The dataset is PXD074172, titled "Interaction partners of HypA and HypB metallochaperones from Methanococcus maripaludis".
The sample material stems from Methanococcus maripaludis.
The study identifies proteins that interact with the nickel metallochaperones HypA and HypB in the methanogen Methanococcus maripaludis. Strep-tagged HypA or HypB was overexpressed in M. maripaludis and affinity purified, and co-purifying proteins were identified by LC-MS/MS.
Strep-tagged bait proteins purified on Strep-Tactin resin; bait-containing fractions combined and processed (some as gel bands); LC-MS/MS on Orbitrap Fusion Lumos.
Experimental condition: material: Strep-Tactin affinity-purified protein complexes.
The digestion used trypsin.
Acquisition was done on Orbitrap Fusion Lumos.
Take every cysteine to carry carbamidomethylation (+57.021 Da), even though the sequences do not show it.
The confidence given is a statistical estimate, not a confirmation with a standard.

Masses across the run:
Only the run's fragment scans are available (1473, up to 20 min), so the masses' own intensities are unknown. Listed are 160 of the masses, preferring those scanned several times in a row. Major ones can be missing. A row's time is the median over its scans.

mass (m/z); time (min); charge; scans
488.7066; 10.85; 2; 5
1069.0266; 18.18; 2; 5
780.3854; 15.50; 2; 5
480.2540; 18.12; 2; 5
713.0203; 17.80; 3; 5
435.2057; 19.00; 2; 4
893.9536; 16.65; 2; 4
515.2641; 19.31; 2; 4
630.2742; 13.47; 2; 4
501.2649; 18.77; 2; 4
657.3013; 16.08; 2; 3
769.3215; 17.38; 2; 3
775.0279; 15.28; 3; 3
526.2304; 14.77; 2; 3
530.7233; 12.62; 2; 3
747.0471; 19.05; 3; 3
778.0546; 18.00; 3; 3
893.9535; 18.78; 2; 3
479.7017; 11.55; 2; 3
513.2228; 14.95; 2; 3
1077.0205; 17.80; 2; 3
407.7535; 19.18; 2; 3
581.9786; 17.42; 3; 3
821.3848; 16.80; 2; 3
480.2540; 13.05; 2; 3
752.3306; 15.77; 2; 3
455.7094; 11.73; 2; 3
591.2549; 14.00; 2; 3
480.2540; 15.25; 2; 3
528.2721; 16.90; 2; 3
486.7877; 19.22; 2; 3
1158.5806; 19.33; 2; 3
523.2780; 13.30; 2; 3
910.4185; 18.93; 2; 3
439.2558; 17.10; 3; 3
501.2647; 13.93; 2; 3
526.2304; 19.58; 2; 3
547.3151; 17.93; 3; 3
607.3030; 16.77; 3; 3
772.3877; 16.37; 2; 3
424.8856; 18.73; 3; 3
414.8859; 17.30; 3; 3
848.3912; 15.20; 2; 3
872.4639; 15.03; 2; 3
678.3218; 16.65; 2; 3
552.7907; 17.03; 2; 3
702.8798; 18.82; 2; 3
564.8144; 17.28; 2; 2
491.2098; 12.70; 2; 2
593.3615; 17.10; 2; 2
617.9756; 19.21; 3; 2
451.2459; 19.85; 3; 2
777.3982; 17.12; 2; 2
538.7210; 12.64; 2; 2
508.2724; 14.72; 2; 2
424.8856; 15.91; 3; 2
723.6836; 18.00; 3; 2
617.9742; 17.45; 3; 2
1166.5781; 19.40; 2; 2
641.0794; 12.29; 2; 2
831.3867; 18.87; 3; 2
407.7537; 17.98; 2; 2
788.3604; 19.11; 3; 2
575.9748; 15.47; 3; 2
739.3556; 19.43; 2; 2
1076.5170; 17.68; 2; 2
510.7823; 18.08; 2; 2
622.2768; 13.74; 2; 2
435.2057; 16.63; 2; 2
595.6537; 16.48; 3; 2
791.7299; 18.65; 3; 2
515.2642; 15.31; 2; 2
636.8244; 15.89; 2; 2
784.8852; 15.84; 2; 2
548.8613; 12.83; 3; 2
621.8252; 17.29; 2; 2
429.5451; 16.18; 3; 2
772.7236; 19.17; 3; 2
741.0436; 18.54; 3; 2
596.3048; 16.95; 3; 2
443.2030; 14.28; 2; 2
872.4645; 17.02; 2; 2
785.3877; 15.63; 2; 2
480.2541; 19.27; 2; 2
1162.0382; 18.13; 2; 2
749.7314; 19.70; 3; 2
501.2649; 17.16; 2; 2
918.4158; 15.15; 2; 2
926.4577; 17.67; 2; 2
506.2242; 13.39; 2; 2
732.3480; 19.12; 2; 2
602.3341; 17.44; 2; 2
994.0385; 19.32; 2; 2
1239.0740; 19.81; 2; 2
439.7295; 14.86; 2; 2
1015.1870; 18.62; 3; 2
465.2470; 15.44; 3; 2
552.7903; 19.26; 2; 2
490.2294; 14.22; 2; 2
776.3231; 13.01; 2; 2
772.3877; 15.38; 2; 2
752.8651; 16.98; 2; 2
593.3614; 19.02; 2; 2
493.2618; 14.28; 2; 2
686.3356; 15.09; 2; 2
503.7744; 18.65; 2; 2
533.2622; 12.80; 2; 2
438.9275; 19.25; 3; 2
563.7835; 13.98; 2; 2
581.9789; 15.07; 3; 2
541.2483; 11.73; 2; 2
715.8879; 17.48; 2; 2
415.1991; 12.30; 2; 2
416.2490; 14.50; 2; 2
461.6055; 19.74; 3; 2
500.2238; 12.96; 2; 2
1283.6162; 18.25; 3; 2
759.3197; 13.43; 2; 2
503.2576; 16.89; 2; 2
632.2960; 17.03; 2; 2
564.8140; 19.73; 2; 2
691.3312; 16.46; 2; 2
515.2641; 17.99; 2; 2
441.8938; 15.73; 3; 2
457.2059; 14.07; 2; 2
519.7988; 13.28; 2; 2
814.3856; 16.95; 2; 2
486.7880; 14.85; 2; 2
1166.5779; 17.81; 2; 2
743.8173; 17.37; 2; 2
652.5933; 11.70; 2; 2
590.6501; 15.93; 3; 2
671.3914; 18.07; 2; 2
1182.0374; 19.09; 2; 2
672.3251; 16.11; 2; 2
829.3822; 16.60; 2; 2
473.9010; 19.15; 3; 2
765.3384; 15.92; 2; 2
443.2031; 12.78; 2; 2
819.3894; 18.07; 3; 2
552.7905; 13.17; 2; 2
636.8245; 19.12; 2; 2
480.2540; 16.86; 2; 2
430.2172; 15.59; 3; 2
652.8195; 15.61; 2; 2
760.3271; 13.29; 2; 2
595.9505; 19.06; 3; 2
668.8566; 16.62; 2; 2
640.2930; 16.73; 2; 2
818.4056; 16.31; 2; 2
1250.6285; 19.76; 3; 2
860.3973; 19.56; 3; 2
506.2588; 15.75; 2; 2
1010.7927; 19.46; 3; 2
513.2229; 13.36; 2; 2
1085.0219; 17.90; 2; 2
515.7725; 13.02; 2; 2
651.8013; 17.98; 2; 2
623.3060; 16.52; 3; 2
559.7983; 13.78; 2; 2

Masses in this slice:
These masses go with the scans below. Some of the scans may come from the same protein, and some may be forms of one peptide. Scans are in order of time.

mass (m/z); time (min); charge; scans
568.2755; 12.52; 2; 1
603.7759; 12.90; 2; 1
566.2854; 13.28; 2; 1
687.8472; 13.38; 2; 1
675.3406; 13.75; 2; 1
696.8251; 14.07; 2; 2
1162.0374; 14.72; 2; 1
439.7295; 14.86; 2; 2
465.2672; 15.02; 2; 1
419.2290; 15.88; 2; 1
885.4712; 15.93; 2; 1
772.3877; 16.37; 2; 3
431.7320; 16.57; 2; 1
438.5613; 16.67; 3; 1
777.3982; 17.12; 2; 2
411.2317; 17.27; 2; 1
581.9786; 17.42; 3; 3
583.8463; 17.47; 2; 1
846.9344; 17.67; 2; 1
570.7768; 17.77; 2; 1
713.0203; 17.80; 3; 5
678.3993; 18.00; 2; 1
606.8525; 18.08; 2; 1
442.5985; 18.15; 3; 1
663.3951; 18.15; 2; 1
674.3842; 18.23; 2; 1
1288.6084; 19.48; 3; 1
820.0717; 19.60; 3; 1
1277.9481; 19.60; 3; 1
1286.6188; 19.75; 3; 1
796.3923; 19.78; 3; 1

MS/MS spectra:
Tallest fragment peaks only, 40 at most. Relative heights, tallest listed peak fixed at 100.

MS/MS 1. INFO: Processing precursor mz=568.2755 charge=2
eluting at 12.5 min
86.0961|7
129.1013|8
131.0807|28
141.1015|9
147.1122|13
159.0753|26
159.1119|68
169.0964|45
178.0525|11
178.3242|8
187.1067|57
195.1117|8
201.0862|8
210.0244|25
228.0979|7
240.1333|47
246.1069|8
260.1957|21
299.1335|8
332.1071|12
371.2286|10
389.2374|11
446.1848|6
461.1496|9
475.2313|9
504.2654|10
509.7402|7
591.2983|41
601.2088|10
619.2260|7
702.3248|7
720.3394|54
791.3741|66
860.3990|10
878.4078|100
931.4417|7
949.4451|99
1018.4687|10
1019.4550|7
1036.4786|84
Assigned peaks: 147.1122 [y1 +K]; 260.1957 [y2 +I]; 389.2374 [y3 +E]; 504.2654 [y4 +D]; 591.2983 [y5 +S]; 720.3394 [y6 +E]; 791.3741 [y7 +A]; 878.4078 [y8 +S]; 949.4451 [y9 +A]; 475.2313 [y9 2+]; 1036.4786 [y10 +S]; 187.1067 [b2 +VS]; 129.1013 [y1-H2O]; 371.2286 [y3-H2O]; 702.3248 [y6-H2O]; 860.3990 [y8-H2O]; 931.4417 [y9-H2O]; 1018.4687 [y10-H2O]; 1019.4550 [y10-NH3]; 509.7402 [y10-H2O 2+]; 169.0964 [b2-H2O]; 240.1333 [b3-H2O]; 159.1119 [a2]; 131.0807 [int. SA-CO]; 159.0753 [int. SA]; 201.0862 [int. AE]; 228.0979 [int. SAS-H2O]; 246.1069 [int. SAS]; 332.1071 [int. ESD]; 461.1496 [int. ESDE]; 86.0961 [L/I immonium]
Candidate: VSASAESDEIK - 0.99

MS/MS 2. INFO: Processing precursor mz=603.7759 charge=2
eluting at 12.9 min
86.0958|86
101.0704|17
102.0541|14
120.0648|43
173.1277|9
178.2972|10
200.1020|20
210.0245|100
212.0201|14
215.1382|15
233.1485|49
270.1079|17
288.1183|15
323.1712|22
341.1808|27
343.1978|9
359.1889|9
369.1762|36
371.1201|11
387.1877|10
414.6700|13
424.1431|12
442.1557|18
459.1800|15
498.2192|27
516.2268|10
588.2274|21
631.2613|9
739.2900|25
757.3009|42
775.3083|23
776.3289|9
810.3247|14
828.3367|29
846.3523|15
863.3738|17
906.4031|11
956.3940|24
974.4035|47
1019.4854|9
Assigned peaks: 120.0648 [y1 +T]; 233.1485 [y2 +I]; 288.1183 [b3 +EGT]; 387.1877 [b4 +V]; 516.2268 [b5 +E]; 631.2613 [b6 +D]; 775.3083 [b8 +GS]; 846.3523 [b9 +A]; 974.4035 [b10 +Q]; 215.1382 [y2-H2O]; 343.1978 [y3-H2O]; 270.1079 [b3-H2O]; 369.1762 [b4-H2O]; 498.2192 [b5-H2O]; 757.3009 [b8-H2O]; 828.3367 [b9-H2O]; 956.3940 [b10-H2O]; 102.0541 [a1]; 359.1889 [a4]; 200.1020 [int. AQ]; 86.0958 [L/I immonium]; 101.0704 [Q immonium]
Candidate: EGTVEDGSAQIT - 0.99

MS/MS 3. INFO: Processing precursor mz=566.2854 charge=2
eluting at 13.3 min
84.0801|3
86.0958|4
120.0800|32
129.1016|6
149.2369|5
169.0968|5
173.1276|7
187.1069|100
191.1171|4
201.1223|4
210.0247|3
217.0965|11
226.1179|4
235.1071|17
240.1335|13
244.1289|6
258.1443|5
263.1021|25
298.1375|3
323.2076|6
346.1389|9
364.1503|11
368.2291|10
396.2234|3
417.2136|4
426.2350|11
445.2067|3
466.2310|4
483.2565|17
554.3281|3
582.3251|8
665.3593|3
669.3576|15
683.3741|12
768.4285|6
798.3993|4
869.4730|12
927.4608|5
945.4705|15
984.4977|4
Assigned peaks: 187.1069 [y2 +PA]; 258.1443 [y3 +A]; 426.2350 [y5 +PA]; 554.3281 [y6 +K]; 669.3576 [y7 +D]; 768.4285 [y8 +V]; 869.4730 [y9 +T]; 984.4977 [y10 +D]; 263.1021 [b2 +FD]; 364.1503 [b3 +T]; 945.4705 [b9]; 169.0968 [y2-H2O]; 240.1335 [y3-H2O]; 346.1389 [b3-H2O]; 445.2067 [b4-H2O]; 927.4608 [b9-H2O]; 235.1071 [a2]; 173.1276 [int. TV-CO]; 201.1223 [int. TV]; 244.1289 [int. DK]; 368.2291 [int. KPAA]; 84.0801 [K-NH3 immonium]; 120.0800 [F immonium]
Candidate: FDTVDKPAAPA - 0.99

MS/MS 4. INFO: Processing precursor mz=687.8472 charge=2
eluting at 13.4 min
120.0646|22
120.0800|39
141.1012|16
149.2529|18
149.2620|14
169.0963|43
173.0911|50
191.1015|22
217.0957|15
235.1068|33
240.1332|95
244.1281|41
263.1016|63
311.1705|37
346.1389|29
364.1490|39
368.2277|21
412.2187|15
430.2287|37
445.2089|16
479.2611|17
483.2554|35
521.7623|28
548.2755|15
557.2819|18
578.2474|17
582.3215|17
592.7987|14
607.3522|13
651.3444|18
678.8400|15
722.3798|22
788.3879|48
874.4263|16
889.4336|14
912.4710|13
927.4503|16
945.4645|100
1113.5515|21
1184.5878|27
Compared with scan 3, this peptide measures about 243.12 Da heavier. Recurring here: that scan's b2, b3 and b9. Moved by the same mass: scan 3's y2 to 430.2287 (y5 here), y7 to 912.4710 (y10 here).
Assigned peaks: 120.0646 [y1 +T]; 191.1015 [y2 +A]; 430.2287 [y5 +PAA]; 912.4710 [y10]; 263.1016 [b2 +FD]; 364.1490 [b3 +T]; 578.2474 [b5 +VD]; 874.4263 [b8 +KPA]; 945.4645 [b9 +A]; 521.7623 [b10 2+ +P]; 1113.5515 [b11 +A]; 557.2819 [b11 2+]; 1184.5878 [b12 +A]; 592.7987 [b12 2+]; 173.0911 [y2-H2O]; 244.1281 [y3-H2O]; 412.2187 [y5-H2O]; 483.2554 [y6-H2O]; 651.3444 [y8-H2O]; 346.1389 [b3-H2O]; 445.2089 [b4-H2O]; 927.4503 [b9-H2O]; 548.2755 [b11-H2O 2+]; 235.1068 [a2]; 678.8400 [prec-H2O 2+]; 141.1012 [int. PA-CO]; 169.0963 [int. PA]; 240.1332 [int. PAA]; 311.1705 [int. AAPA]; 368.2277 [int. KPAA]; 479.2611 [int. PAAPAA]; 120.0800 [F immonium]
Candidate: FDTVDKPAAPAAAT - 0.99

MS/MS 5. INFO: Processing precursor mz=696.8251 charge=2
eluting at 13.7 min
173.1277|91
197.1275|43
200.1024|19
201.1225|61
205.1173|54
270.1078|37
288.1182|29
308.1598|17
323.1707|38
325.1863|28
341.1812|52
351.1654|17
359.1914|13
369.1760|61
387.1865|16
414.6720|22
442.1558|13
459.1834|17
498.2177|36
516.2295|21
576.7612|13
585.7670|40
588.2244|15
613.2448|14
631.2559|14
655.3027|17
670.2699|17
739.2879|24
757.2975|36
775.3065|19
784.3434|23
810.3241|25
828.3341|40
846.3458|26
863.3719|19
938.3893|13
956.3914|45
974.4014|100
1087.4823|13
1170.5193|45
Relative to scan 2, the neutral mass is about 186.10 Da heavier. The peaks in common include that scan's b3, b4, b5, b6, b8, b9 and b10.
Assigned peaks: 205.1173 [y2 +VS]; 288.1182 [b3 +EGT]; 387.1865 [b4 +V]; 516.2295 [b5 +E]; 631.2559 [b6 +D]; 775.3065 [b8 +GS]; 846.3458 [b9 +A]; 974.4014 [b10 +Q]; 1087.4823 [b11 +I]; 270.1078 [b3-H2O]; 369.1760 [b4-H2O]; 498.2177 [b5-H2O]; 613.2448 [b6-H2O]; 670.2699 [b7-H2O]; 757.2975 [b8-H2O]; 828.3341 [b9-H2O]; 956.3914 [b10-H2O]; 1170.5193 [b12-H2O]; 359.1914 [a4]; 173.1277 [int. TV-CO]; 200.1024 [int. AQ]; 201.1225 [int. TV]
Candidate: EGTVEDGSAQITVS - 0.99

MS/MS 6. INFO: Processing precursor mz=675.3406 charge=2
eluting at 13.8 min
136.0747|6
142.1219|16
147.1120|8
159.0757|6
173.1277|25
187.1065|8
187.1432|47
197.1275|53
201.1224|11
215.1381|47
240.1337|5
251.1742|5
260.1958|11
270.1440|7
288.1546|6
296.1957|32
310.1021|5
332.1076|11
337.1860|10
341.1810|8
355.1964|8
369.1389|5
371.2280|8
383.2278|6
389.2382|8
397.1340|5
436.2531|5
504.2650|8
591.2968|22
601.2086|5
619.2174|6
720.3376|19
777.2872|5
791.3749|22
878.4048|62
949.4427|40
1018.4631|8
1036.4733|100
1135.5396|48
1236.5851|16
Relative to scan 1, this peptide measures about 214.13 Da heavier. Recurring here: scan 1's y3, y4, y5, y6, y7, y8, y9 and y10.
Assigned peaks: 147.1120 [y1 +K]; 260.1958 [y2 +I]; 389.2382 [y3 +E]; 504.2650 [y4 +D]; 591.2968 [y5 +S]; 720.3376 [y6 +E]; 791.3749 [y7 +A]; 878.4048 [y8 +S]; 949.4427 [y9 +A]; 1036.4733 [y10 +S]; 1135.5396 [y11 +V]; 1236.5851 [y12 +T]; 215.1381 [b2 +IT]; 371.2280 [y3-H2O]; 1018.4631 [y10-H2O]; 197.1275 [b2-H2O]; 296.1957 [b3-H2O]; 383.2278 [b4-H2O]; 187.1432 [a2]; 159.0757 [int. SA]; 173.1277 [int. TV-CO]; 187.1065 [int. VS]; 201.1224 [int. TV]; 270.1440 [int. TVS-H2O]; 288.1546 [int. TVS]; 332.1076 [int. ESD]
Candidate: ITVSASAESDEIK - 0.99

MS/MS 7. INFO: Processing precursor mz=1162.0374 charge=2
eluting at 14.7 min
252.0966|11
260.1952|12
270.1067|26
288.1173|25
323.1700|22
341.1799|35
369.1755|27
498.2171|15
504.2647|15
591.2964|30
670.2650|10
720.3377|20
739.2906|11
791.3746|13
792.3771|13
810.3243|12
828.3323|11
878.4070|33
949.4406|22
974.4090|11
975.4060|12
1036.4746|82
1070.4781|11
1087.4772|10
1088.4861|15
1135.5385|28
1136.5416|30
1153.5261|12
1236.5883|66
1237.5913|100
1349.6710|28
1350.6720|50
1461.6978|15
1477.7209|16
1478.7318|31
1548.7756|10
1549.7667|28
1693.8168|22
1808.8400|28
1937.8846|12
Relative to scan 5, the neutral mass is about 930.42 Da heavier. Recurring here: scan 5's b3, b10 and b11. Moved by the same mass: that scan's y2 to 1135.5385 (y11 here).
Assigned peaks: 260.1952 [y2 +IK]; 504.2647 [y4 +DE]; 591.2964 [y5 +S]; 720.3377 [y6 +E]; 791.3746 [y7 +A]; 878.4070 [y8 +S]; 949.4406 [y9 +A]; 1036.4746 [y10 +S]; 1135.5385 [y11 +V]; 1236.5883 [y12 +T]; 1349.6710 [y13 +I]; 1477.7209 [y14 +Q]; 1548.7756 [y15 +A]; 288.1173 [b3 +EGT]; 974.4090 [b10]; 1087.4772 [b11 +I]; 270.1067 [b3-H2O]; 369.1755 [b4-H2O]; 498.2171 [b5-H2O]; 670.2650 [b7-H2O]; 828.3323 [b9-H2O]; 1153.5261 [prec-NH3 2+]; 792.3771 [y7 M+1]; 975.4060 [b10 M+1]; 1136.5416 [y11 M+1]; 1237.5913 [y12 M+1]
Candidate: EGTVEDGSAQITVSASAESDEIK - 0.99

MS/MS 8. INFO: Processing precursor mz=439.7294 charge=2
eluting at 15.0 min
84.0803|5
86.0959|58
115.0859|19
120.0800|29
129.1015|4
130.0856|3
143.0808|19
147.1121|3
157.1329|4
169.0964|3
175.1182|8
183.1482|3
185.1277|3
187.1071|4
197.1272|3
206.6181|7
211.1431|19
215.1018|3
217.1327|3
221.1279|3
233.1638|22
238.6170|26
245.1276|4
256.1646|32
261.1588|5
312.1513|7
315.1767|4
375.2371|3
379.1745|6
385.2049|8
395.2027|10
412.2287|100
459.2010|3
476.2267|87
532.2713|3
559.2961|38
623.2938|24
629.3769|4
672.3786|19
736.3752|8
Assigned peaks: 175.1182 [y1 +R]; 379.1745 [y3 +GM(ox)]; 476.2267 [y4 +P]; 238.6170 [y4 2+]; 623.2938 [y5 +F]; 312.1513 [y5 2+]; 736.3752 [y6 +L]; 143.0808 [b2 +AA]; 256.1646 [b3 +L]; 315.1767 [y3-CH4SO]; 412.2287 [y4-CH4SO]; 459.2010 [y4-NH3]; 206.6181 [y4-CH4SO 2+]; 559.2961 [y5-CH4SO]; 672.3786 [y6-CH4SO]; 115.0859 [a2]; 157.1329 [int. AL-CO]; 185.1277 [int. AL]; 217.1327 [int. FP-CO]; 233.1638 [int. LF-CO]; 245.1276 [int. FP]; 261.1588 [int. LF]; 86.0959 [L/I immonium]; 120.0800 [F immonium]
Candidate: AALFPGM(ox)R - 0.95

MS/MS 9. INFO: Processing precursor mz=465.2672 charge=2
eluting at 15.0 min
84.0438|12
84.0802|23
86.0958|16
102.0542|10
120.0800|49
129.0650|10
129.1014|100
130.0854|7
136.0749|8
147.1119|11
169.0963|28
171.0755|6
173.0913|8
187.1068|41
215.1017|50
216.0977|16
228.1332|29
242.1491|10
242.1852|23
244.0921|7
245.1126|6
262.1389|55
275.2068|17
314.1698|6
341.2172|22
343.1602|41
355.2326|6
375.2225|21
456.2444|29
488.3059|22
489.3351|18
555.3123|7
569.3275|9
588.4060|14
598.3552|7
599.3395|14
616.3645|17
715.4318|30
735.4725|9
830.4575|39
Assigned peaks: 262.1389 [y2 +KD]; 375.2225 [y3 +L]; 488.3059 [y4 +L]; 616.3645 [y5 +Q]; 715.4318 [y6 +V]; 830.4575 [y7 +D]; 215.1017 [b2 +VD]; 314.1698 [b3 +V]; 555.3123 [b5 +QL]; 245.1126 [y2-NH3]; 598.3552 [y5-H2O]; 599.3395 [y5-NH3]; 187.1068 [a2]; 341.2172 [int. VQL]; 343.1602 [int. DVQ]; 355.2326 [int. QLL]; 456.2444 [int. DVQL]; 84.0438 [Q-NH3 immonium]; 84.0802 [K-NH3 immonium]; 86.0958 [L/I immonium]
Candidate: VDVQLLKD - 0.99

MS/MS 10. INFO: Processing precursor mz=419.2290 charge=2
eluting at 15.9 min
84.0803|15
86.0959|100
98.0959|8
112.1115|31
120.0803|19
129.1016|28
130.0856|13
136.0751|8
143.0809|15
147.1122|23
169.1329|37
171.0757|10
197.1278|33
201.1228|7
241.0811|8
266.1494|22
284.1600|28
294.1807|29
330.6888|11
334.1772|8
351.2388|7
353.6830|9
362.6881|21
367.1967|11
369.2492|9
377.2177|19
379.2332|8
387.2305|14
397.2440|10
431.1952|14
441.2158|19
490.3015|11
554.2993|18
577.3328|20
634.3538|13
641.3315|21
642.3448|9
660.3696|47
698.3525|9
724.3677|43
Assigned peaks: 147.1122 [y1 +K]; 294.1807 [y2 +F]; 441.2158 [y3 +M(ox)]; 554.2993 [y4 +L]; 641.3315 [y5 +S]; 698.3525 [y6 +G]; 197.1278 [b2 +(+26)-IG]; 284.1600 [b3 +S]; 397.2440 [b4 +L]; 129.1016 [y1-H2O]; 130.0856 [y1-NH3]; 377.2177 [y3-CH4SO]; 490.3015 [y4-CH4SO]; 577.3328 [y5-CH4SO]; 634.3538 [y6-CH4SO]; 266.1494 [b3-H2O]; 379.2332 [b4-H2O]; 112.1115 [a1]; 169.1329 [a2]; 369.2492 [a4]; 387.2305 [prec-CH4SO 2+]; 201.1228 [int. SL]; 84.0803 [K-NH3 immonium]; 86.0959 [L/I immonium]; 120.0803 [F immonium]
Candidate: (+26)-IGSLM(ox)FK - 0.80

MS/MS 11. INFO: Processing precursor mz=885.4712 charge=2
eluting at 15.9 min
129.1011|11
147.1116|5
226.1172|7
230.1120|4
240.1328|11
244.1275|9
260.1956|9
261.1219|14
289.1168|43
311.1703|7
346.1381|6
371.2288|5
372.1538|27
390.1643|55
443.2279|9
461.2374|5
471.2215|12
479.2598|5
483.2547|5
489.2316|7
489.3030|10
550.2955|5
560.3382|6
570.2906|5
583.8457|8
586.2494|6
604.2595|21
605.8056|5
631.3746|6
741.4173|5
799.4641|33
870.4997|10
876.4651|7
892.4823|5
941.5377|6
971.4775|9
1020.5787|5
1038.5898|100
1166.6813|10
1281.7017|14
Assigned peaks: 147.1116 [y1 +K]; 260.1956 [y2 +L]; 489.3030 [y4 +TQ]; 560.3382 [y5 +A]; 631.3746 [y6 +A]; 799.4641 [y8 +PA]; 870.4997 [y9 +A]; 941.5377 [y10 +A]; 1038.5898 [y11 +P]; 1166.6813 [y12 +K]; 583.8457 [y12 2+]; 1281.7017 [y13 +D]; 741.4173 [y15 2+ +TV]; 289.1168 [b2 +(+26)-FD]; 390.1643 [b3 +T]; 489.2316 [b4 +V]; 604.2595 [b5 +D]; 971.4775 [b9]; 570.2906 [b11 2+ +PA]; 605.8056 [b12 2+ +A]; 129.1011 [y1-H2O]; 371.2288 [y3-NH3]; 1020.5787 [y11-H2O]; 372.1538 [b3-H2O]; 471.2215 [b4-H2O]; 586.2494 [b5-H2O]; 261.1219 [a2]; 461.2374 [a4]; 876.4651 [prec-H2O 2+]; 230.1120 [int. TQ]; 240.1328 [int. PAA]; 244.1275 [int. DK]; 311.1703 [int. AAPA]; 479.2598 [int. PAAPAA]
Candidate: (+26)-FDTVDKPAAPAAATQLK - 0.85

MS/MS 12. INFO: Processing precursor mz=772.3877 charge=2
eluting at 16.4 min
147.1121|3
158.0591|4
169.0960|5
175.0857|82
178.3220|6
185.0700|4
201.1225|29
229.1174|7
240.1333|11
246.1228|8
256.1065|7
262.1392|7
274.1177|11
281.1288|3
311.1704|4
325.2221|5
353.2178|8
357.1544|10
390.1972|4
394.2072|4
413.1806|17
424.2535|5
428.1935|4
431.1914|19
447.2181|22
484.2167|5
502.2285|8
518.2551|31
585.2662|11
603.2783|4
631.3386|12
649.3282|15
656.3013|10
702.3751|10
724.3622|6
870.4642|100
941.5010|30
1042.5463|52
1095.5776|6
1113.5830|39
Assigned peaks: 147.1121 [y1 +K]; 262.1392 [y2 +D]; 390.1972 [y3 +Q]; 447.2181 [y4 +G]; 518.2551 [y5 +A]; 631.3386 [y6 +I]; 702.3751 [y7 +A]; 870.4642 [y9 +PA]; 941.5010 [y10 +A]; 1042.5463 [y11 +T]; 1113.5830 [y12 +A]; 229.1174 [b2 +DL]; 431.1914 [b3 +W(ox)]; 502.2285 [b4 +A]; 603.2783 [b5 +T]; 1095.5776 [y12-H2O]; 649.3282 [y13-H2O 2+]; 413.1806 [b3-H2O]; 484.2167 [b4-H2O]; 585.2662 [b5-H2O]; 656.3013 [b6-H2O]; 201.1225 [a2]; 169.0960 [int. AP]; 240.1333 [int. APA]; 246.1228 [int. W(ox)A-CO]; 274.1177 [int. W(ox)A]; 311.1704 [int. APAA]; 353.2178 [int. PAAI]; 424.2535 [int. PAAIA]
Candidate: DLW(ox)ATAPAAIAGQDK - 0.90

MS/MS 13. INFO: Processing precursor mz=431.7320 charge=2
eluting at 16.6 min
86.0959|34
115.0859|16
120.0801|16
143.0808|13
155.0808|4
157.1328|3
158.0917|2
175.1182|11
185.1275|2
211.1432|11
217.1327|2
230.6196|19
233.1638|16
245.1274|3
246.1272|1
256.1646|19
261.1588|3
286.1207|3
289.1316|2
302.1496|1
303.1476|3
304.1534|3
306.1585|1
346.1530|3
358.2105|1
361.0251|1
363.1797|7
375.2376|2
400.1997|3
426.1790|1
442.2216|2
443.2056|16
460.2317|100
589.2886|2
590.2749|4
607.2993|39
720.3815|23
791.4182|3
Against scan 8, this peptide measures about 15.99 Da lighter. The peaks in common include scan 8's b2, b3 and y1. Shifted by that mass, divided by the ion's charge: scan 8's y3 to 363.1797, y4 to 460.2317, y4 2+ to 230.6196, y5 to 607.2993, y5 2+ to 304.1534.
Assigned peaks: 175.1182 [y1 +R]; 306.1585 [y2 +M]; 363.1797 [y3 +G]; 460.2317 [y4 +P]; 230.6196 [y4 2+]; 607.2993 [y5 +F]; 304.1534 [y5 2+]; 720.3815 [y6 +L]; 791.4182 [y7 +A]; 143.0808 [b2 +AA]; 256.1646 [b3 +L]; 158.0917 [y1-NH3]; 289.1316 [y2-NH3]; 346.1530 [y3-NH3]; 442.2216 [y4-H2O]; 443.2056 [y4-NH3]; 590.2749 [y5-NH3]; 115.0859 [a2]; 155.0808 [int. PG]; 157.1328 [int. AL-CO]; 185.1275 [int. AL]; 217.1327 [int. FP-CO]; 233.1638 [int. LF-CO]; 245.1274 [int. FP]; 261.1588 [int. LF]; 286.1207 [int. PGM]; 302.1496 [int. FPG]; 358.2105 [int. LFP]; 86.0959 [L/I immonium]; 120.0801 [F immonium]
Candidate: AALFPGMR - 0.99

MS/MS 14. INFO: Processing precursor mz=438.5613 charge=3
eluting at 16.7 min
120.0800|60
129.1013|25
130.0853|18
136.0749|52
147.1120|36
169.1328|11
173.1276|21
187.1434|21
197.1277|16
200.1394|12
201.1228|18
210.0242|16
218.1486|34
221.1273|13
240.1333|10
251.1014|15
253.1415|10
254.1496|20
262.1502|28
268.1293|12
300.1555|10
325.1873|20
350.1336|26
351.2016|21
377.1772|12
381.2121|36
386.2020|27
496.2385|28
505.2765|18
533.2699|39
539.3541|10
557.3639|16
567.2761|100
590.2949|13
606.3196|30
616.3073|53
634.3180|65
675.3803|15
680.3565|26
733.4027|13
Assigned peaks: none
Candidate: none found

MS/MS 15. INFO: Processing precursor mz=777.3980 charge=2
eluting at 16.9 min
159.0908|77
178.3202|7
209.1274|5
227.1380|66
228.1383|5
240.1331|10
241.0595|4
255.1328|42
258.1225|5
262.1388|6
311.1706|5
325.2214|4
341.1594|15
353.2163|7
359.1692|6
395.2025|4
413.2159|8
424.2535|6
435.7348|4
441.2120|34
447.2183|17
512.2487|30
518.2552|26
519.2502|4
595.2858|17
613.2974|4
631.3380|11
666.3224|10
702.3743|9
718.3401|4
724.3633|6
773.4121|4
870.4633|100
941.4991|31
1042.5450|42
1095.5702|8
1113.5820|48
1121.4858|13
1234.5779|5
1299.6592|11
Against scan 12, the neutral mass is about 10.02 Da heavier. Recurring here: scan 12's y4, y5, y6, y7, y9, y10, y11 and y12. Moved by the same mass: that scan's b3 to 441.2120, b4 to 512.2487, b5 to 613.2974.
Assigned peaks: 262.1388 [y2 +DK]; 447.2183 [y4 +GQ]; 518.2552 [y5 +A]; 631.3380 [y6 +I]; 702.3743 [y7 +A]; 773.4121 [y8 +A]; 870.4633 [y9 +P]; 435.7348 [y9 2+]; 941.4991 [y10 +A]; 1042.5450 [y11 +T]; 1113.5820 [y12 +A]; 1299.6592 [y13 +W]; 255.1328 [b2 +(+26)-DL]; 441.2120 [b3 +W]; 512.2487 [b4 +A]; 613.2974 [b5 +T]; 1095.5702 [y12-H2O]; 595.2858 [b5-H2O]; 666.3224 [b6-H2O]; 227.1380 [a2]; 413.2159 [a3]; 240.1331 [int. APA]; 258.1225 [int. WA]; 311.1706 [int. APAA]; 341.1594 [int. WAT-H2O]; 353.2163 [int. PAAI]; 359.1692 [int. WAT]; 424.2535 [int. PAAIA]; 159.0908 [W immonium]
Candidate: (+26)-DLWATAPAAIAGQDK - 0.85

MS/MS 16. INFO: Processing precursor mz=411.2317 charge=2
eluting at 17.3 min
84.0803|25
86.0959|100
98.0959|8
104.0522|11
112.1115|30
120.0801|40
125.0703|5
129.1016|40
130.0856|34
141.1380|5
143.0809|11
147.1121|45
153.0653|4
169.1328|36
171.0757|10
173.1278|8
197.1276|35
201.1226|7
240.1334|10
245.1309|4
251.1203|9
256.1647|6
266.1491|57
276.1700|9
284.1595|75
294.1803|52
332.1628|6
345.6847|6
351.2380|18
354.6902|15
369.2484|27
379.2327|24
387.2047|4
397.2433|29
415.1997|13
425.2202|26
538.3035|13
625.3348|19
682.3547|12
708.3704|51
Assigned peaks: 147.1121 [y1 +K]; 294.1803 [y2 +F]; 425.2202 [y3 +M]; 538.3035 [y4 +L]; 625.3348 [y5 +S]; 682.3547 [y6 +G]; 197.1276 [b2 +(+26)-IG]; 284.1595 [b3 +S]; 397.2433 [b4 +L]; 129.1016 [y1-H2O]; 130.0856 [y1-NH3]; 276.1700 [y2-H2O]; 266.1491 [b3-H2O]; 379.2327 [b4-H2O]; 112.1115 [a1]; 169.1328 [a2]; 256.1647 [a3]; 369.2484 [a4]; 173.1278 [int. SL-CO]; 201.1226 [int. SL]; 245.1309 [int. LM]; 332.1628 [int. SLM]; 84.0803 [K-NH3 immonium]; 86.0959 [L/I immonium]; 104.0522 [M immonium]; 120.0801 [F immonium]
Candidate: (+26)-IGSLMFK - 0.85

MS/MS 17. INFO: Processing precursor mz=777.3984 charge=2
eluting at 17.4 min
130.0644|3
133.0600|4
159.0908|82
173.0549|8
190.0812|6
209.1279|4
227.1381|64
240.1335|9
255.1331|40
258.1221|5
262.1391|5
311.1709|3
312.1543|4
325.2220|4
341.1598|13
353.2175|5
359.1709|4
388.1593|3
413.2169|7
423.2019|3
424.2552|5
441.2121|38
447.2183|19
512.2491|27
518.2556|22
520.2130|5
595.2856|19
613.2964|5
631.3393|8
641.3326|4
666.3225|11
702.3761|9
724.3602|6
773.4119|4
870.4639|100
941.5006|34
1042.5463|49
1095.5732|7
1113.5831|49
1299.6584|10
The same precursor as scan 15. The peaks in common include that scan's y6, y7, y8, y9, y10, y11, y12 and y13.
Assigned peaks: 262.1391 [y2 +DK]; 447.2183 [y4 +GQ]; 518.2556 [y5 +A]; 631.3393 [y6 +I]; 702.3761 [y7 +A]; 773.4119 [y8 +A]; 870.4639 [y9 +P]; 941.5006 [y10 +A]; 1042.5463 [y11 +T]; 1113.5831 [y12 +A]; 1299.6584 [y13 +W]; 255.1331 [b2 +(+26)-DL]; 441.2121 [b3 +W]; 512.2491 [b4 +A]; 613.2964 [b5 +T]; 1095.5732 [y12-H2O]; 641.3326 [y13-H2O 2+]; 423.2019 [b3-H2O]; 595.2856 [b5-H2O]; 666.3225 [b6-H2O]; 227.1381 [a2]; 413.2169 [a3]; 240.1335 [int. APA]; 258.1221 [int. WA]; 311.1709 [int. APAA]; 341.1598 [int. WAT-H2O]; 353.2175 [int. PAAI]; 359.1709 [int. WAT]; 424.2552 [int. PAAIA]; 159.0908 [W immonium]
Candidate: (+26)-DLWATAPAAIAGQDK - 0.85

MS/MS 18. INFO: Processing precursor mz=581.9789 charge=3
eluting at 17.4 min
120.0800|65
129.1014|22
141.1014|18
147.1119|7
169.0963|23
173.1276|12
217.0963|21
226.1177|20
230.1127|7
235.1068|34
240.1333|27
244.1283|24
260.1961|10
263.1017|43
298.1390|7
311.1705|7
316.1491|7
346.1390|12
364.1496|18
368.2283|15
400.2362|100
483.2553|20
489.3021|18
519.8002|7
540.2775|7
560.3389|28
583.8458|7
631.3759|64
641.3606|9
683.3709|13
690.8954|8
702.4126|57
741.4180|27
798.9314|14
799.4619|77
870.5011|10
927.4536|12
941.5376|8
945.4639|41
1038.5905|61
Compared with scan 11, the neutral mass is about 26.01 Da lighter. Shared peaks include scan 11's y5, y6, y8, y9, y10, y11, y12 2+ and y15 2+. Shifted by that mass: scan 11's b2 to 263.1017, b3 to 364.1496, b9 to 945.4639.
Assigned peaks: 147.1119 [y1 +K]; 260.1961 [y2 +L]; 489.3021 [y4 +TQ]; 560.3389 [y5 +A]; 631.3759 [y6 +A]; 702.4126 [y7 +A]; 799.4619 [y8 +P]; 400.2362 [y8 2+]; 870.5011 [y9 +A]; 941.5376 [y10 +A]; 1038.5905 [y11 +P]; 519.8002 [y11 2+]; 583.8458 [y12 2+ +K]; 641.3606 [y13 2+ +D]; 690.8954 [y14 2+ +V]; 741.4180 [y15 2+ +T]; 798.9314 [y16 2+ +D]; 263.1017 [b2 +FD]; 364.1496 [b3 +T]; 945.4639 [b9]; 129.1014 [y1-H2O]; 346.1390 [b3-H2O]; 927.4536 [b9-H2O]; 235.1068 [a2]; 141.1014 [int. PA-CO]; 169.0963 [int. PA]; 230.1127 [int. TQ]; 240.1333 [int. PAA]; 244.1283 [int. DK]; 298.1390 [int. DTV-H2O]; 311.1705 [int. AAPA]; 316.1491 [int. DTV]; 368.2283 [int. KPAA]; 540.2775 [int. PAAATQ]; 120.0800 [F immonium]
Candidate: FDTVDKPAAPAAATQLK - 0.99

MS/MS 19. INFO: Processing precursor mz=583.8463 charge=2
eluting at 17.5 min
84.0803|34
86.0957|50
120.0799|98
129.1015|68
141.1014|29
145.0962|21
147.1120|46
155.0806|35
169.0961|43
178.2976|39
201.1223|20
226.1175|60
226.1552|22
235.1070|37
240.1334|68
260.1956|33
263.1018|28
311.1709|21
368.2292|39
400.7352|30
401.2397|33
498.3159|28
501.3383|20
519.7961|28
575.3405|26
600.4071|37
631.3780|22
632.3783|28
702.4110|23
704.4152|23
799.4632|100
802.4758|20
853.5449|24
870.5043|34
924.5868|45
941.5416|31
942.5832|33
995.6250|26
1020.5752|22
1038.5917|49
Compared with scan 18, this peptide measures about 577.24 Da lighter. The peaks in common include scan 18's y2, y6, y7, y8, y9, y10, y11 and y11 2+. Moved by the same mass: that scan's b9 to 368.2292 (b4 here).
Assigned peaks: 147.1120 [y1 +K]; 260.1956 [y2 +L]; 631.3780 [y6]; 702.4110 [y7 +A]; 799.4632 [y8 +P]; 870.5043 [y9 +A]; 941.5416 [y10 +A]; 1038.5917 [y11 +P]; 519.7961 [y11 2+]; 226.1552 [b2 +KP]; 368.2292 [b4 +AA]; 1020.5752 [b11]; 129.1015 [y1-H2O]; 575.3405 [prec-NH3 2+]; 240.1334 [int. PAA]; 311.1709 [int. AAPA]; 84.0803 [K-NH3 immonium]; 86.0957 [L/I immonium]
Candidate: KPAAPAAATQLK - 0.99

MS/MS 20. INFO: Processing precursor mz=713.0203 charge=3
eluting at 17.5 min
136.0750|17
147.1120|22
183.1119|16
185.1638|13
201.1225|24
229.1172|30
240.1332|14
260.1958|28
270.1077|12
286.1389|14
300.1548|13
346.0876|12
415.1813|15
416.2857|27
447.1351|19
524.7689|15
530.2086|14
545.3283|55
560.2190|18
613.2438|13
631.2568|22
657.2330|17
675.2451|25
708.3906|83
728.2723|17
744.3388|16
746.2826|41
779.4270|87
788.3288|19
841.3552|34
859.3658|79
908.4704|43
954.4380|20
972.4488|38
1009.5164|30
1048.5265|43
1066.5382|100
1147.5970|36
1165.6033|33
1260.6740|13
Assigned peaks: 147.1120 [y1 +K]; 260.1958 [y2 +I]; 416.2857 [y4 +GV]; 545.3283 [y5 +E]; 708.3906 [y6 +Y]; 779.4270 [y7 +A]; 908.4704 [y8 +E]; 1009.5164 [y9 +T]; 1066.5382 [y10 +G]; 1165.6033 [y11 +V]; 229.1172 [b2 +LD]; 560.2190 [b5 +TDD]; 675.2451 [b6 +D]; 788.3288 [b7 +L]; 859.3658 [b8 +A]; 972.4488 [b9 +I]; 1048.5265 [y10-H2O]; 524.7689 [y10-H2O 2+]; 1147.5970 [y11-H2O]; 1260.6740 [y12-H2O]; 657.2330 [b6-H2O]; 841.3552 [b8-H2O]; 954.4380 [b9-H2O]; 201.1225 [a2]; 286.1389 [int. EGV]; 300.1548 [int. DLA]; 346.0876 [int. DDD]; 415.1813 [int. DDLA]; 447.1351 [int. DTDD]; 136.0750 [Y immonium]
Candidate: LDTDDDLAIVGTEAYEGVIK - 0.99

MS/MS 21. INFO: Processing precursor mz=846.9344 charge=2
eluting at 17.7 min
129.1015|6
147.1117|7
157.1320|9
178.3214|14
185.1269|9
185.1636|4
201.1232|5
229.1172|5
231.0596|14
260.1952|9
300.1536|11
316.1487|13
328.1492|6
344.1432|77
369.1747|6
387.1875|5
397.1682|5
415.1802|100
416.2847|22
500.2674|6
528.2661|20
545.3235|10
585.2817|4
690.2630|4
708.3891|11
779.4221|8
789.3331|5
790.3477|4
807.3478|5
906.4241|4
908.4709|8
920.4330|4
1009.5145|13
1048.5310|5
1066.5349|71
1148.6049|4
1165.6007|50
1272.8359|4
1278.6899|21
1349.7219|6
Compared with scan 20, the neutral mass is about 444.18 Da lighter. Shared peaks include scan 20's y4, y5, y6, y7, y8, y9, y10 and y11. Moved by the same mass: scan 20's b6 to 231.0596 (b2 here), b7 to 344.1432 (b3 here), b8 to 415.1802 (b4 here), b9 to 528.2661 (b5 here).
Assigned peaks: 147.1117 [y1 +K]; 260.1952 [y2 +I]; 416.2847 [y4 +GV]; 545.3235 [y5 +E]; 708.3891 [y6 +Y]; 779.4221 [y7 +A]; 908.4709 [y8 +E]; 1009.5145 [y9 +T]; 1066.5349 [y10 +G]; 1165.6007 [y11 +V]; 1278.6899 [y12 +I]; 1349.7219 [y13 +A]; 231.0596 [b2 +DD]; 344.1432 [b3 +L]; 415.1802 [b4 +A]; 528.2661 [b5 +I]; 129.1015 [y1-H2O]; 1048.5310 [y10-H2O]; 397.1682 [b4-H2O]; 316.1487 [a3]; 387.1875 [a4]; 500.2674 [a5]; 157.1320 [int. LA-CO]; 185.1269 [int. LA]; 201.1232 [int. DL-CO]; 229.1172 [int. DL]; 300.1536 [int. DLA]
Candidate: DDLAIVGTEAYEGVIK - 0.99

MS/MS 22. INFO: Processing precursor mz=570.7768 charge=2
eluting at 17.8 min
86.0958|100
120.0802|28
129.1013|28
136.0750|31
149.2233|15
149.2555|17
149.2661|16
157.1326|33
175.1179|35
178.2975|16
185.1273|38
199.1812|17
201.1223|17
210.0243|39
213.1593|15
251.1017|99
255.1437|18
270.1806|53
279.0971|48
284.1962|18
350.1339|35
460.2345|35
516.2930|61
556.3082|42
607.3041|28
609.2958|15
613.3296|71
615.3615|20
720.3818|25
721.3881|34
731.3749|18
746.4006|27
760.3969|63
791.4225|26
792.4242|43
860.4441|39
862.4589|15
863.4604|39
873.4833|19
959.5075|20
Against scan 13, the neutral mass is about 278.09 Da heavier. Recurring here: scan 13's y1, y4, y5, y6 and y7.
Assigned peaks: 175.1179 [y1 +R]; 460.2345 [y4 +PGM]; 607.3041 [y5 +F]; 720.3818 [y6 +L]; 791.4225 [y7 +A]; 862.4589 [y8 +A]; 279.0971 [b2 +DY]; 350.1339 [b3 +A]; 251.1017 [a2]; 86.0958 [L/I immonium]; 120.0802 [F immonium]; 136.0750 [Y immonium]
Candidate: DYAALFPGMR - 0.99

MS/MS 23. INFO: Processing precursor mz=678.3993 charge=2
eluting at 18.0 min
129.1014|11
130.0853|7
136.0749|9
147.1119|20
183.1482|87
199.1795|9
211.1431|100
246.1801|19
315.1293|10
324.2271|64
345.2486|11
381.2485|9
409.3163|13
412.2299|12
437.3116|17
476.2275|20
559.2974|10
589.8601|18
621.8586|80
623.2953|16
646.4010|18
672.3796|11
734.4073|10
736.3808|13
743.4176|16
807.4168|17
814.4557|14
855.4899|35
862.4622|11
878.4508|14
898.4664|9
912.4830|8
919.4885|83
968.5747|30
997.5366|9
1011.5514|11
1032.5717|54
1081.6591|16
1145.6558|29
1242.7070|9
Assigned peaks: 147.1119 [y1 +K]; 246.1801 [y2 +V]; 345.2486 [y3 +V]; 734.4073 [y6 +E(me)M(ox)V]; 862.4622 [y7 +Q]; 919.4885 [y8 +G]; 1032.5717 [y9 +L]; 1145.6558 [y10 +L]; 1242.7070 [y11 +P]; 621.8586 [y11 2+]; 211.1431 [b2 +IP]; 324.2271 [b3 +L]; 437.3116 [b4 +L]; 912.4830 [b8]; 1011.5514 [b9 +V]; 129.1014 [y1-H2O]; 130.0853 [y1-NH3]; 855.4899 [y8-CH4SO]; 968.5747 [y9-CH4SO]; 1081.6591 [y10-CH4SO]; 589.8601 [y11-CH4SO 2+]; 183.1482 [a2]; 409.3163 [a4]; 646.4010 [prec-CH4SO 2+]; 381.2485 [int. PLLG]
Candidate: IPLLGQE(me)M(ox)VVVK - 0.90

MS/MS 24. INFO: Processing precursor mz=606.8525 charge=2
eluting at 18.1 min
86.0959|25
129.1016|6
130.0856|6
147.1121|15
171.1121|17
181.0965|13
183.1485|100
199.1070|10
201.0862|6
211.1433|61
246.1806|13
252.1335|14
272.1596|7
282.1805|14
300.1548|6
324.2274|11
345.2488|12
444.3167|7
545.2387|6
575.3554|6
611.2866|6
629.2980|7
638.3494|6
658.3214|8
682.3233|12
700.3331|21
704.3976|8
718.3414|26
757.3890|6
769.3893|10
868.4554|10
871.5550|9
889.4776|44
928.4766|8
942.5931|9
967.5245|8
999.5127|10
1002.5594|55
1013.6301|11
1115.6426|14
Relative to scan 23, this peptide measures about 143.09 Da lighter. The peaks in common include scan 23's y1, y2 and y3. Moved by the same mass: that scan's b8 to 769.3893 (b7 here), b9 to 868.4554 (b8 here), y9 to 889.4776 (y8 here), y10 to 1002.5594 (y9 here).
Assigned peaks: 147.1121 [y1 +K]; 246.1806 [y2 +V]; 345.2488 [y3 +V]; 444.3167 [y4 +V]; 575.3554 [y5 +M]; 704.3976 [y6 +E]; 889.4776 [y8 +GQ]; 1002.5594 [y9 +L]; 1115.6426 [y10 +L]; 211.1433 [b2 +PL]; 324.2274 [b3 +L]; 638.3494 [b6 +GQE]; 769.3893 [b7 +M]; 868.4554 [b8 +V]; 967.5245 [b9 +V]; 129.1016 [y1-H2O]; 130.0856 [y1-NH3]; 183.1485 [a2]; 171.1121 [int. LG]; 86.0959 [L/I immonium]
Candidate: PLLGQEMVVVK - 0.99

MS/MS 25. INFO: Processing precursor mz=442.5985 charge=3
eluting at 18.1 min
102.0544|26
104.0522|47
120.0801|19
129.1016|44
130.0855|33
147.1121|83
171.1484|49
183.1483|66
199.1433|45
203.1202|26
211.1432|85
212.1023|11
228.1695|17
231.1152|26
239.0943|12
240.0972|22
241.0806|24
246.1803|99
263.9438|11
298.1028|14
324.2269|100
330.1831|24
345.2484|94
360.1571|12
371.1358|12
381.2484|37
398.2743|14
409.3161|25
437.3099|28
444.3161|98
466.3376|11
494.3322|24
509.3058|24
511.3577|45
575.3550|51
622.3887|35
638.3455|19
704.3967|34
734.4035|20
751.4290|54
Compared with scan 24, this peptide measures about 113.08 Da heavier. Shared peaks include that scan's y1, y2, y3, y4, y5 and y6. Shifted by that mass: scan 24's b2 to 324.2269 (b3 here), b3 to 437.3099 (b4 here), b6 to 751.4290 (b7 here).
Assigned peaks: 147.1121 [y1 +K]; 246.1803 [y2 +V]; 345.2484 [y3 +V]; 444.3161 [y4 +V]; 575.3550 [y5 +M]; 704.3967 [y6 +E]; 211.1432 [b2 +IP]; 324.2269 [b3 +L]; 437.3099 [b4 +L]; 494.3322 [b5 +G]; 622.3887 [b6 +Q]; 751.4290 [b7 +E]; 129.1016 [y1-H2O]; 130.0855 [y1-NH3]; 228.1695 [y2-H2O]; 734.4035 [b7-NH3]; 183.1483 [a2]; 409.3161 [a4]; 466.3376 [a5]; 171.1484 [int. VV-CO]; 199.1433 [int. VV]; 203.1202 [int. MV-CO]; 231.1152 [int. MV]; 330.1831 [int. MVV]; 360.1571 [int. EMV]; 381.2484 [int. PLLG]; 509.3058 [int. PLLGQ]; 638.3455 [int. PLLGQE]; 102.0544 [E immonium]; 104.0522 [M immonium]
Candidate: IPLLGQEMVVVK - 0.95

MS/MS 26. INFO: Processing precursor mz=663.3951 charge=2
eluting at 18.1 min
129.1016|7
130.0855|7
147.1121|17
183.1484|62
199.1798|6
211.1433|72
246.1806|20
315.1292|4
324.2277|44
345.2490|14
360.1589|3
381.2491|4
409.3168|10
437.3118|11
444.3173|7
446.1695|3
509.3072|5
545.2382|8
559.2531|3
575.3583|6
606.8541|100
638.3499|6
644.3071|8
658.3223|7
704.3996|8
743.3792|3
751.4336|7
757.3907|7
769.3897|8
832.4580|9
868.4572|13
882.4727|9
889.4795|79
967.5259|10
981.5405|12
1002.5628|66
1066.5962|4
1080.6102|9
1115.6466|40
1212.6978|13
Same neutral mass as scan 25, in a different charge state and at about the same time. Recurring here: scan 25's b4, b7, y1, y2, y3, y4, y5 and y6.
Assigned peaks: 147.1121 [y1 +K]; 246.1806 [y2 +V]; 345.2490 [y3 +V]; 444.3173 [y4 +V]; 575.3583 [y5 +M]; 704.3996 [y6 +E]; 832.4580 [y7 +Q]; 889.4795 [y8 +G]; 1002.5628 [y9 +L]; 1115.6466 [y10 +L]; 1212.6978 [y11 +P]; 606.8541 [y11 2+]; 211.1433 [b2 +IP]; 324.2277 [b3 +L]; 437.3118 [b4 +L]; 751.4336 [b7 +GQE]; 882.4727 [b8 +M]; 981.5405 [b9 +V]; 1080.6102 [b10 +V]; 129.1016 [y1-H2O]; 130.0855 [y1-NH3]; 183.1484 [a2]; 409.3168 [a4]; 315.1292 [int. GQE]; 360.1589 [int. EMV]; 381.2491 [int. PLLG]; 446.1695 [int. GQEM]; 509.3072 [int. PLLGQ]; 638.3499 [int. PLLGQE]
Candidate: IPLLGQEMVVVK - 0.99

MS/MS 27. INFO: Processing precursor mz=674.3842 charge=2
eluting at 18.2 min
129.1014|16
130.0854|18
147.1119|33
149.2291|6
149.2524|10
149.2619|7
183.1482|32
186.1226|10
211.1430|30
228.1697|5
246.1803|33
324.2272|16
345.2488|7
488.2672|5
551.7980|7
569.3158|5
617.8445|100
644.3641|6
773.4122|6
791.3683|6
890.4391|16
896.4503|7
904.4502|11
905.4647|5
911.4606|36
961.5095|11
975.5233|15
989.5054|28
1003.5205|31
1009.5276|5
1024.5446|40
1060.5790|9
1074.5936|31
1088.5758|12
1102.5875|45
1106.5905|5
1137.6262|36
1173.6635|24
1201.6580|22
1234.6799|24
Relative to scan 26, this peptide measures about 21.98 Da heavier. The peaks in common include scan 26's b2, b3, y1, y2 and y3. Shifted by that mass: that scan's b7 to 773.4122, b8 to 904.4502, b9 to 1003.5205, b10 to 1102.5875, y8 to 911.4606.
Assigned peaks: 147.1119 [y1 +K]; 246.1803 [y2 +V]; 345.2488 [y3 +V]; 911.4606 [y8]; 1024.5446 [y9 +L]; 1137.6262 [y10 +L]; 569.3158 [y10 2+]; 1234.6799 [y11 +P]; 617.8445 [y11 2+]; 211.1430 [b2 +IP]; 324.2272 [b3 +L]; 773.4122 [b7]; 904.4502 [b8 +M]; 1003.5205 [b9 +V]; 1102.5875 [b10 +V]; 1201.6580 [b11 +V]; 129.1014 [y1-H2O]; 130.0854 [y1-NH3]; 228.1697 [y2-H2O]; 183.1482 [a2]; 975.5233 [a9]; 1074.5936 [a10]; 1173.6635 [a11]
Candidate: IPLLGQEMVVVK with a sodium ion in place of a proton (+21.982 Da); the site is not settled - 0.90

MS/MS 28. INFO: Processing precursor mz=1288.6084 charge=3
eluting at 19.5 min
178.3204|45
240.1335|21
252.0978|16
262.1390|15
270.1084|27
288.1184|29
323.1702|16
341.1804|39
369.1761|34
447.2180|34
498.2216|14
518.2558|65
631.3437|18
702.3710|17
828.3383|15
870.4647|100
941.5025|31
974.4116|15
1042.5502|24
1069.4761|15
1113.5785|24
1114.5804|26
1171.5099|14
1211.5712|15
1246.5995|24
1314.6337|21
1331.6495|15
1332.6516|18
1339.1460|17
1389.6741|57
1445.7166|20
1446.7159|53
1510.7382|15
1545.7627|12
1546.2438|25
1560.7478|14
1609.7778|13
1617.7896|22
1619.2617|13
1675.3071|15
Assigned peaks: 262.1390 [y2 +DK]; 447.2180 [y4 +GQ]; 518.2558 [y5 +A]; 631.3437 [y6 +I]; 702.3710 [y7 +A]; 870.4647 [y9 +PA]; 941.5025 [y10 +A]; 1042.5502 [y11 +T]; 1113.5785 [y12 +A]; 1331.6495 [y13 +W(diox)]; 1445.7166 [y28 2+]; 288.1184 [b3 +EGT]; 974.4116 [b10]; 1314.6337 [y13-NH3]; 270.1084 [b3-H2O]; 369.1761 [b4-H2O]; 498.2216 [b5-H2O]; 828.3383 [b9-H2O]; 1069.4761 [b11-H2O]; 1171.5099 [b12-NH3]; 240.1335 [int. APA]; 341.1804 [int. ATAP]; 1114.5804 [y12 M+1]; 1332.6516 [y13 M+1]
Candidate: EGTVEDGSAQITVSASAESDEIKDLW(diox)ATAPAAIAGQDK - 0.40

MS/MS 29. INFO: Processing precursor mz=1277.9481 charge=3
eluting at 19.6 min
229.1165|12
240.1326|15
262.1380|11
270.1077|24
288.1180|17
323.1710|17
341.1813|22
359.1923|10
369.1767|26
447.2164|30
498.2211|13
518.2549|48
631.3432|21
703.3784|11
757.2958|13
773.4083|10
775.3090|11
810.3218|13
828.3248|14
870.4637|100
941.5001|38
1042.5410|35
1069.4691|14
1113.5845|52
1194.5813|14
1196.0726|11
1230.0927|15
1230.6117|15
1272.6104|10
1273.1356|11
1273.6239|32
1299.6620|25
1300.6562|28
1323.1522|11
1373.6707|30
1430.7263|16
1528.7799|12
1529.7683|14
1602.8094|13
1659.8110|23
Against scan 17, the neutral mass is about 2278.04 Da heavier. Shared peaks include that scan's y5, y6, y8, y9, y10, y11, y12 and y13.
Assigned peaks: 262.1380 [y2 +DK]; 447.2164 [y4 +GQ]; 518.2549 [y5 +A]; 631.3432 [y6 +I]; 773.4083 [y8 +AA]; 870.4637 [y9 +P]; 941.5001 [y10 +A]; 1042.5410 [y11 +T]; 1113.5845 [y12 +A]; 1299.6620 [y13 +W]; 288.1180 [b3 +EGT]; 775.3090 [b8]; 270.1077 [b3-H2O]; 369.1767 [b4-H2O]; 498.2211 [b5-H2O]; 757.2958 [b8-H2O]; 828.3248 [b9-H2O]; 1069.4691 [b11-H2O]; 229.1165 [int. VE]; 240.1326 [int. APA]; 341.1813 [int. ATAP]; 359.1923 [int. TVSA]; 1300.6562 [y13 M+1]
Candidate: EGTVEDGSAQITVSASAESDEIKDLWATAPAAIAGQDK - 0.90

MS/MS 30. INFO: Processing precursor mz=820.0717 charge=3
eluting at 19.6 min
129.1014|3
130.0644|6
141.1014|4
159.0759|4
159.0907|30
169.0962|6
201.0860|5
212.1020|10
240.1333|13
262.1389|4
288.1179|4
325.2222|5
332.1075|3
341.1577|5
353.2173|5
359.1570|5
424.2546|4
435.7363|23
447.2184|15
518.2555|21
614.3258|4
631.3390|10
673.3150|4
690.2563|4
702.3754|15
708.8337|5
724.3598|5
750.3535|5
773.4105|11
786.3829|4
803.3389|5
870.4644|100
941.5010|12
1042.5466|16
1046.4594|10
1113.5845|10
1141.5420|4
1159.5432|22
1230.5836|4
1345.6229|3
Against scan 29, this peptide measures about 1373.63 Da lighter. Shared peaks include scan 29's y4, y5, y6, y8, y9, y10, y11 and y12.
Assigned peaks: 262.1389 [y2 +DK]; 447.2184 [y4 +GQ]; 518.2555 [y5 +A]; 631.3390 [y6 +I]; 702.3754 [y7 +A]; 773.4105 [y8 +A]; 870.4644 [y9 +P]; 435.7363 [y9 2+]; 941.5010 [y10 +A]; 1042.5466 [y11 +T]; 1113.5845 [y12 +A]; 159.0759 [b2 +AS]; 359.1570 [b4 +AE]; 690.2563 [b7 +SDE]; 803.3389 [b8 +I]; 1046.4594 [b10 +KD]; 1159.5432 [b11 +L]; 1345.6229 [b12 +W]; 673.3150 [b12 2+]; 708.8337 [b13 2+ +A]; 129.1014 [y1-H2O]; 212.1020 [b3-H2O]; 1141.5420 [b11-H2O]; 750.3535 [b14-H2O 2+]; 141.1014 [int. AP-CO]; 169.0962 [int. AP]; 201.0860 [int. AE]; 240.1333 [int. APA]; 288.1179 [int. SAE]; 332.1075 [int. ESD]; 353.2173 [int. PAAI]; 424.2546 [int. PAAIA]; 159.0907 [W immonium]
Candidate: ASAESDEIKDLWATAPAAIAGQDK - 0.99

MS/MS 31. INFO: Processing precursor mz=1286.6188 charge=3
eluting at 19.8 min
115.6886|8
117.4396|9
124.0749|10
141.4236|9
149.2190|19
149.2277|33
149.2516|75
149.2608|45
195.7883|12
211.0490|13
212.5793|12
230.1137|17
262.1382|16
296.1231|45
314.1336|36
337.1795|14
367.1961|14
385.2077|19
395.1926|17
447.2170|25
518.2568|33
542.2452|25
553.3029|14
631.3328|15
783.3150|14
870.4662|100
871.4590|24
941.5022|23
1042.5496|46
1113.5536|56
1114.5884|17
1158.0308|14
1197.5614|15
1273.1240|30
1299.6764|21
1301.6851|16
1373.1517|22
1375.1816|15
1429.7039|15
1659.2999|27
Assigned peaks: 262.1382 [y2 +DK]; 447.2170 [y4 +GQ]; 518.2568 [y5 +A]; 631.3328 [y6 +I]; 870.4662 [y9 +PAA]; 941.5022 [y10 +A]; 1042.5496 [y11 +T]; 1299.6764 [y13 +WA]; 1273.1240 [y25 2+]; 1429.7039 [y28 2+ +ITV]; 314.1336 [b3 +(+26)-EGT]; 542.2452 [b5 +VE]; 1373.1517 [b26 2+]; 296.1231 [b3-H2O]; 395.1926 [b4-H2O]; 783.3150 [b8-H2O]; 230.1137 [int. ASA]
Candidate: (+26)-EGTVEDGSAQITVSASAESDEIKDLWATAPAAIAGQDK - 0.40

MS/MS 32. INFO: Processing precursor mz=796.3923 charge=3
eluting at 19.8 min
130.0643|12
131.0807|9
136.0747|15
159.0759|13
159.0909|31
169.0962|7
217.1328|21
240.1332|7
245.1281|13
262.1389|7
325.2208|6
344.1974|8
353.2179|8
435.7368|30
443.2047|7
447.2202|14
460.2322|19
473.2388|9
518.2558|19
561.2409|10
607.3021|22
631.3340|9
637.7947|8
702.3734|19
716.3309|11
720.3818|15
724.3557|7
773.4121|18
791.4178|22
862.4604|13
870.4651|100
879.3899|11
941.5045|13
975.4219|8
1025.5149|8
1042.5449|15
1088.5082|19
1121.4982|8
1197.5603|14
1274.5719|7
Relative to scan 30, this peptide measures about 71.04 Da lighter. The peaks in common include scan 30's y5, y6, y7, y8, y9, y9 2+, y10 and y11. Shifted by that mass, divided by the ion's charge: that scan's b10 to 975.4219 (b9 here), b11 to 1088.5082 (b10 here), b12 to 1274.5719 (b11 here), b12 2+ to 637.7947 (b11 2+ here).
Assigned peaks: 262.1389 [y2 +DK]; 447.2202 [y4 +GQ]; 518.2558 [y5 +A]; 631.3340 [y6 +I]; 702.3734 [y7 +A]; 773.4121 [y8 +A]; 870.4651 [y9 +P]; 435.7368 [y9 2+]; 941.5045 [y10 +A]; 1042.5449 [y11 +T]; 159.0759 [b2 +SA]; 975.4219 [b9]; 1088.5082 [b10 +L]; 1274.5719 [b11 +W]; 637.7947 [b11 2+]; 1025.5149 [y11-NH3]; 131.0807 [a2]; 169.0962 [int. AP]; 240.1332 [int. APA]; 353.2179 [int. PAAI]; 159.0909 [W immonium]
Candidate: SAESDEIKDLWATAPAAIAGQDK - 0.99

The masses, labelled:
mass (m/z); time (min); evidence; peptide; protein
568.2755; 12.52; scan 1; VSASAESDEIK; slp
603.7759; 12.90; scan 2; EGTVEDGSAQIT; slp
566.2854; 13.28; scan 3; FDTVDKPAAPA; slp
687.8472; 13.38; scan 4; FDTVDKPAAPAAAT; slp
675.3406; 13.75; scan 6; ITVSASAESDEIK; slp
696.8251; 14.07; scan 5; EGTVEDGSAQITVS; slp
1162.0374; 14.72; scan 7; EGTVEDGSAQITVSASAESDEIK; slp
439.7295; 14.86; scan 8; AALFPGM(ox)R; slp
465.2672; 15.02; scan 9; VDVQLLKD; slp
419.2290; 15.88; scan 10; (+26)-IGSLM(ox)FK (uncertain); slp, if the peptide is right
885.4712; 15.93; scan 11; (+26)-FDTVDKPAAPAAATQLK; slp
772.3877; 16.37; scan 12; DLW(ox)ATAPAAIAGQDK; slp
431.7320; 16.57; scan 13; AALFPGMR; slp
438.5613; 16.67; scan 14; no label; -
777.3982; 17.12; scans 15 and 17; (+26)-DLWATAPAAIAGQDK; slp
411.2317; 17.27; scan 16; (+26)-IGSLMFK; slp
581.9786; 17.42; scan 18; FDTVDKPAAPAAATQLK; slp
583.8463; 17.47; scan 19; KPAAPAAATQLK; slp
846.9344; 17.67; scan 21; DDLAIVGTEAYEGVIK; slp
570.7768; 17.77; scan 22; DYAALFPGMR; slp
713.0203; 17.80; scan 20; LDTDDDLAIVGTEAYEGVIK; slp
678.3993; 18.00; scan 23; IPLLGQE(me)M(ox)VVVK; slp
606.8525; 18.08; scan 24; PLLGQEMVVVK; slp
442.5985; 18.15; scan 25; IPLLGQEMVVVK; slp
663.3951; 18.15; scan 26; IPLLGQEMVVVK; slp
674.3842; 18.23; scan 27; IPLLGQEMVVVK + a sodium ion in place of a proton (+21.982 Da) (site open); slp
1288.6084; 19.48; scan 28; EGTVEDGSAQITVSASAESDEIKDLW(diox)ATAPAAIAGQDK (only a guess); slp, if the peptide is right
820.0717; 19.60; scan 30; ASAESDEIKDLWATAPAAIAGQDK; slp
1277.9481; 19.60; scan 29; EGTVEDGSAQITVSASAESDEIKDLWATAPAAIAGQDK; slp
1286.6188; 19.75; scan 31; (+26)-EGTVEDGSAQITVSASAESDEIKDLWATAPAAIAGQDK (only a guess); slp, if the peptide is right
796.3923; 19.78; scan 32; SAESDEIKDLWATAPAAIAGQDK; slp

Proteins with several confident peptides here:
- Scans 1, 2, 3, 4, 5, 6, 7, 8, 9, 11, 12, 13, 15, 16, 17, 18, 19, 20, 21, 22, 23, 24, 25, 26, 27, 29, 30 and 32: 21 peptides of S-layer protein (slp, Q6M088). These scans cover residues 73-117, 241-282, 310-317 and 325-341 of its 575 residues. Scans 10, 28 and 31 may belong here too.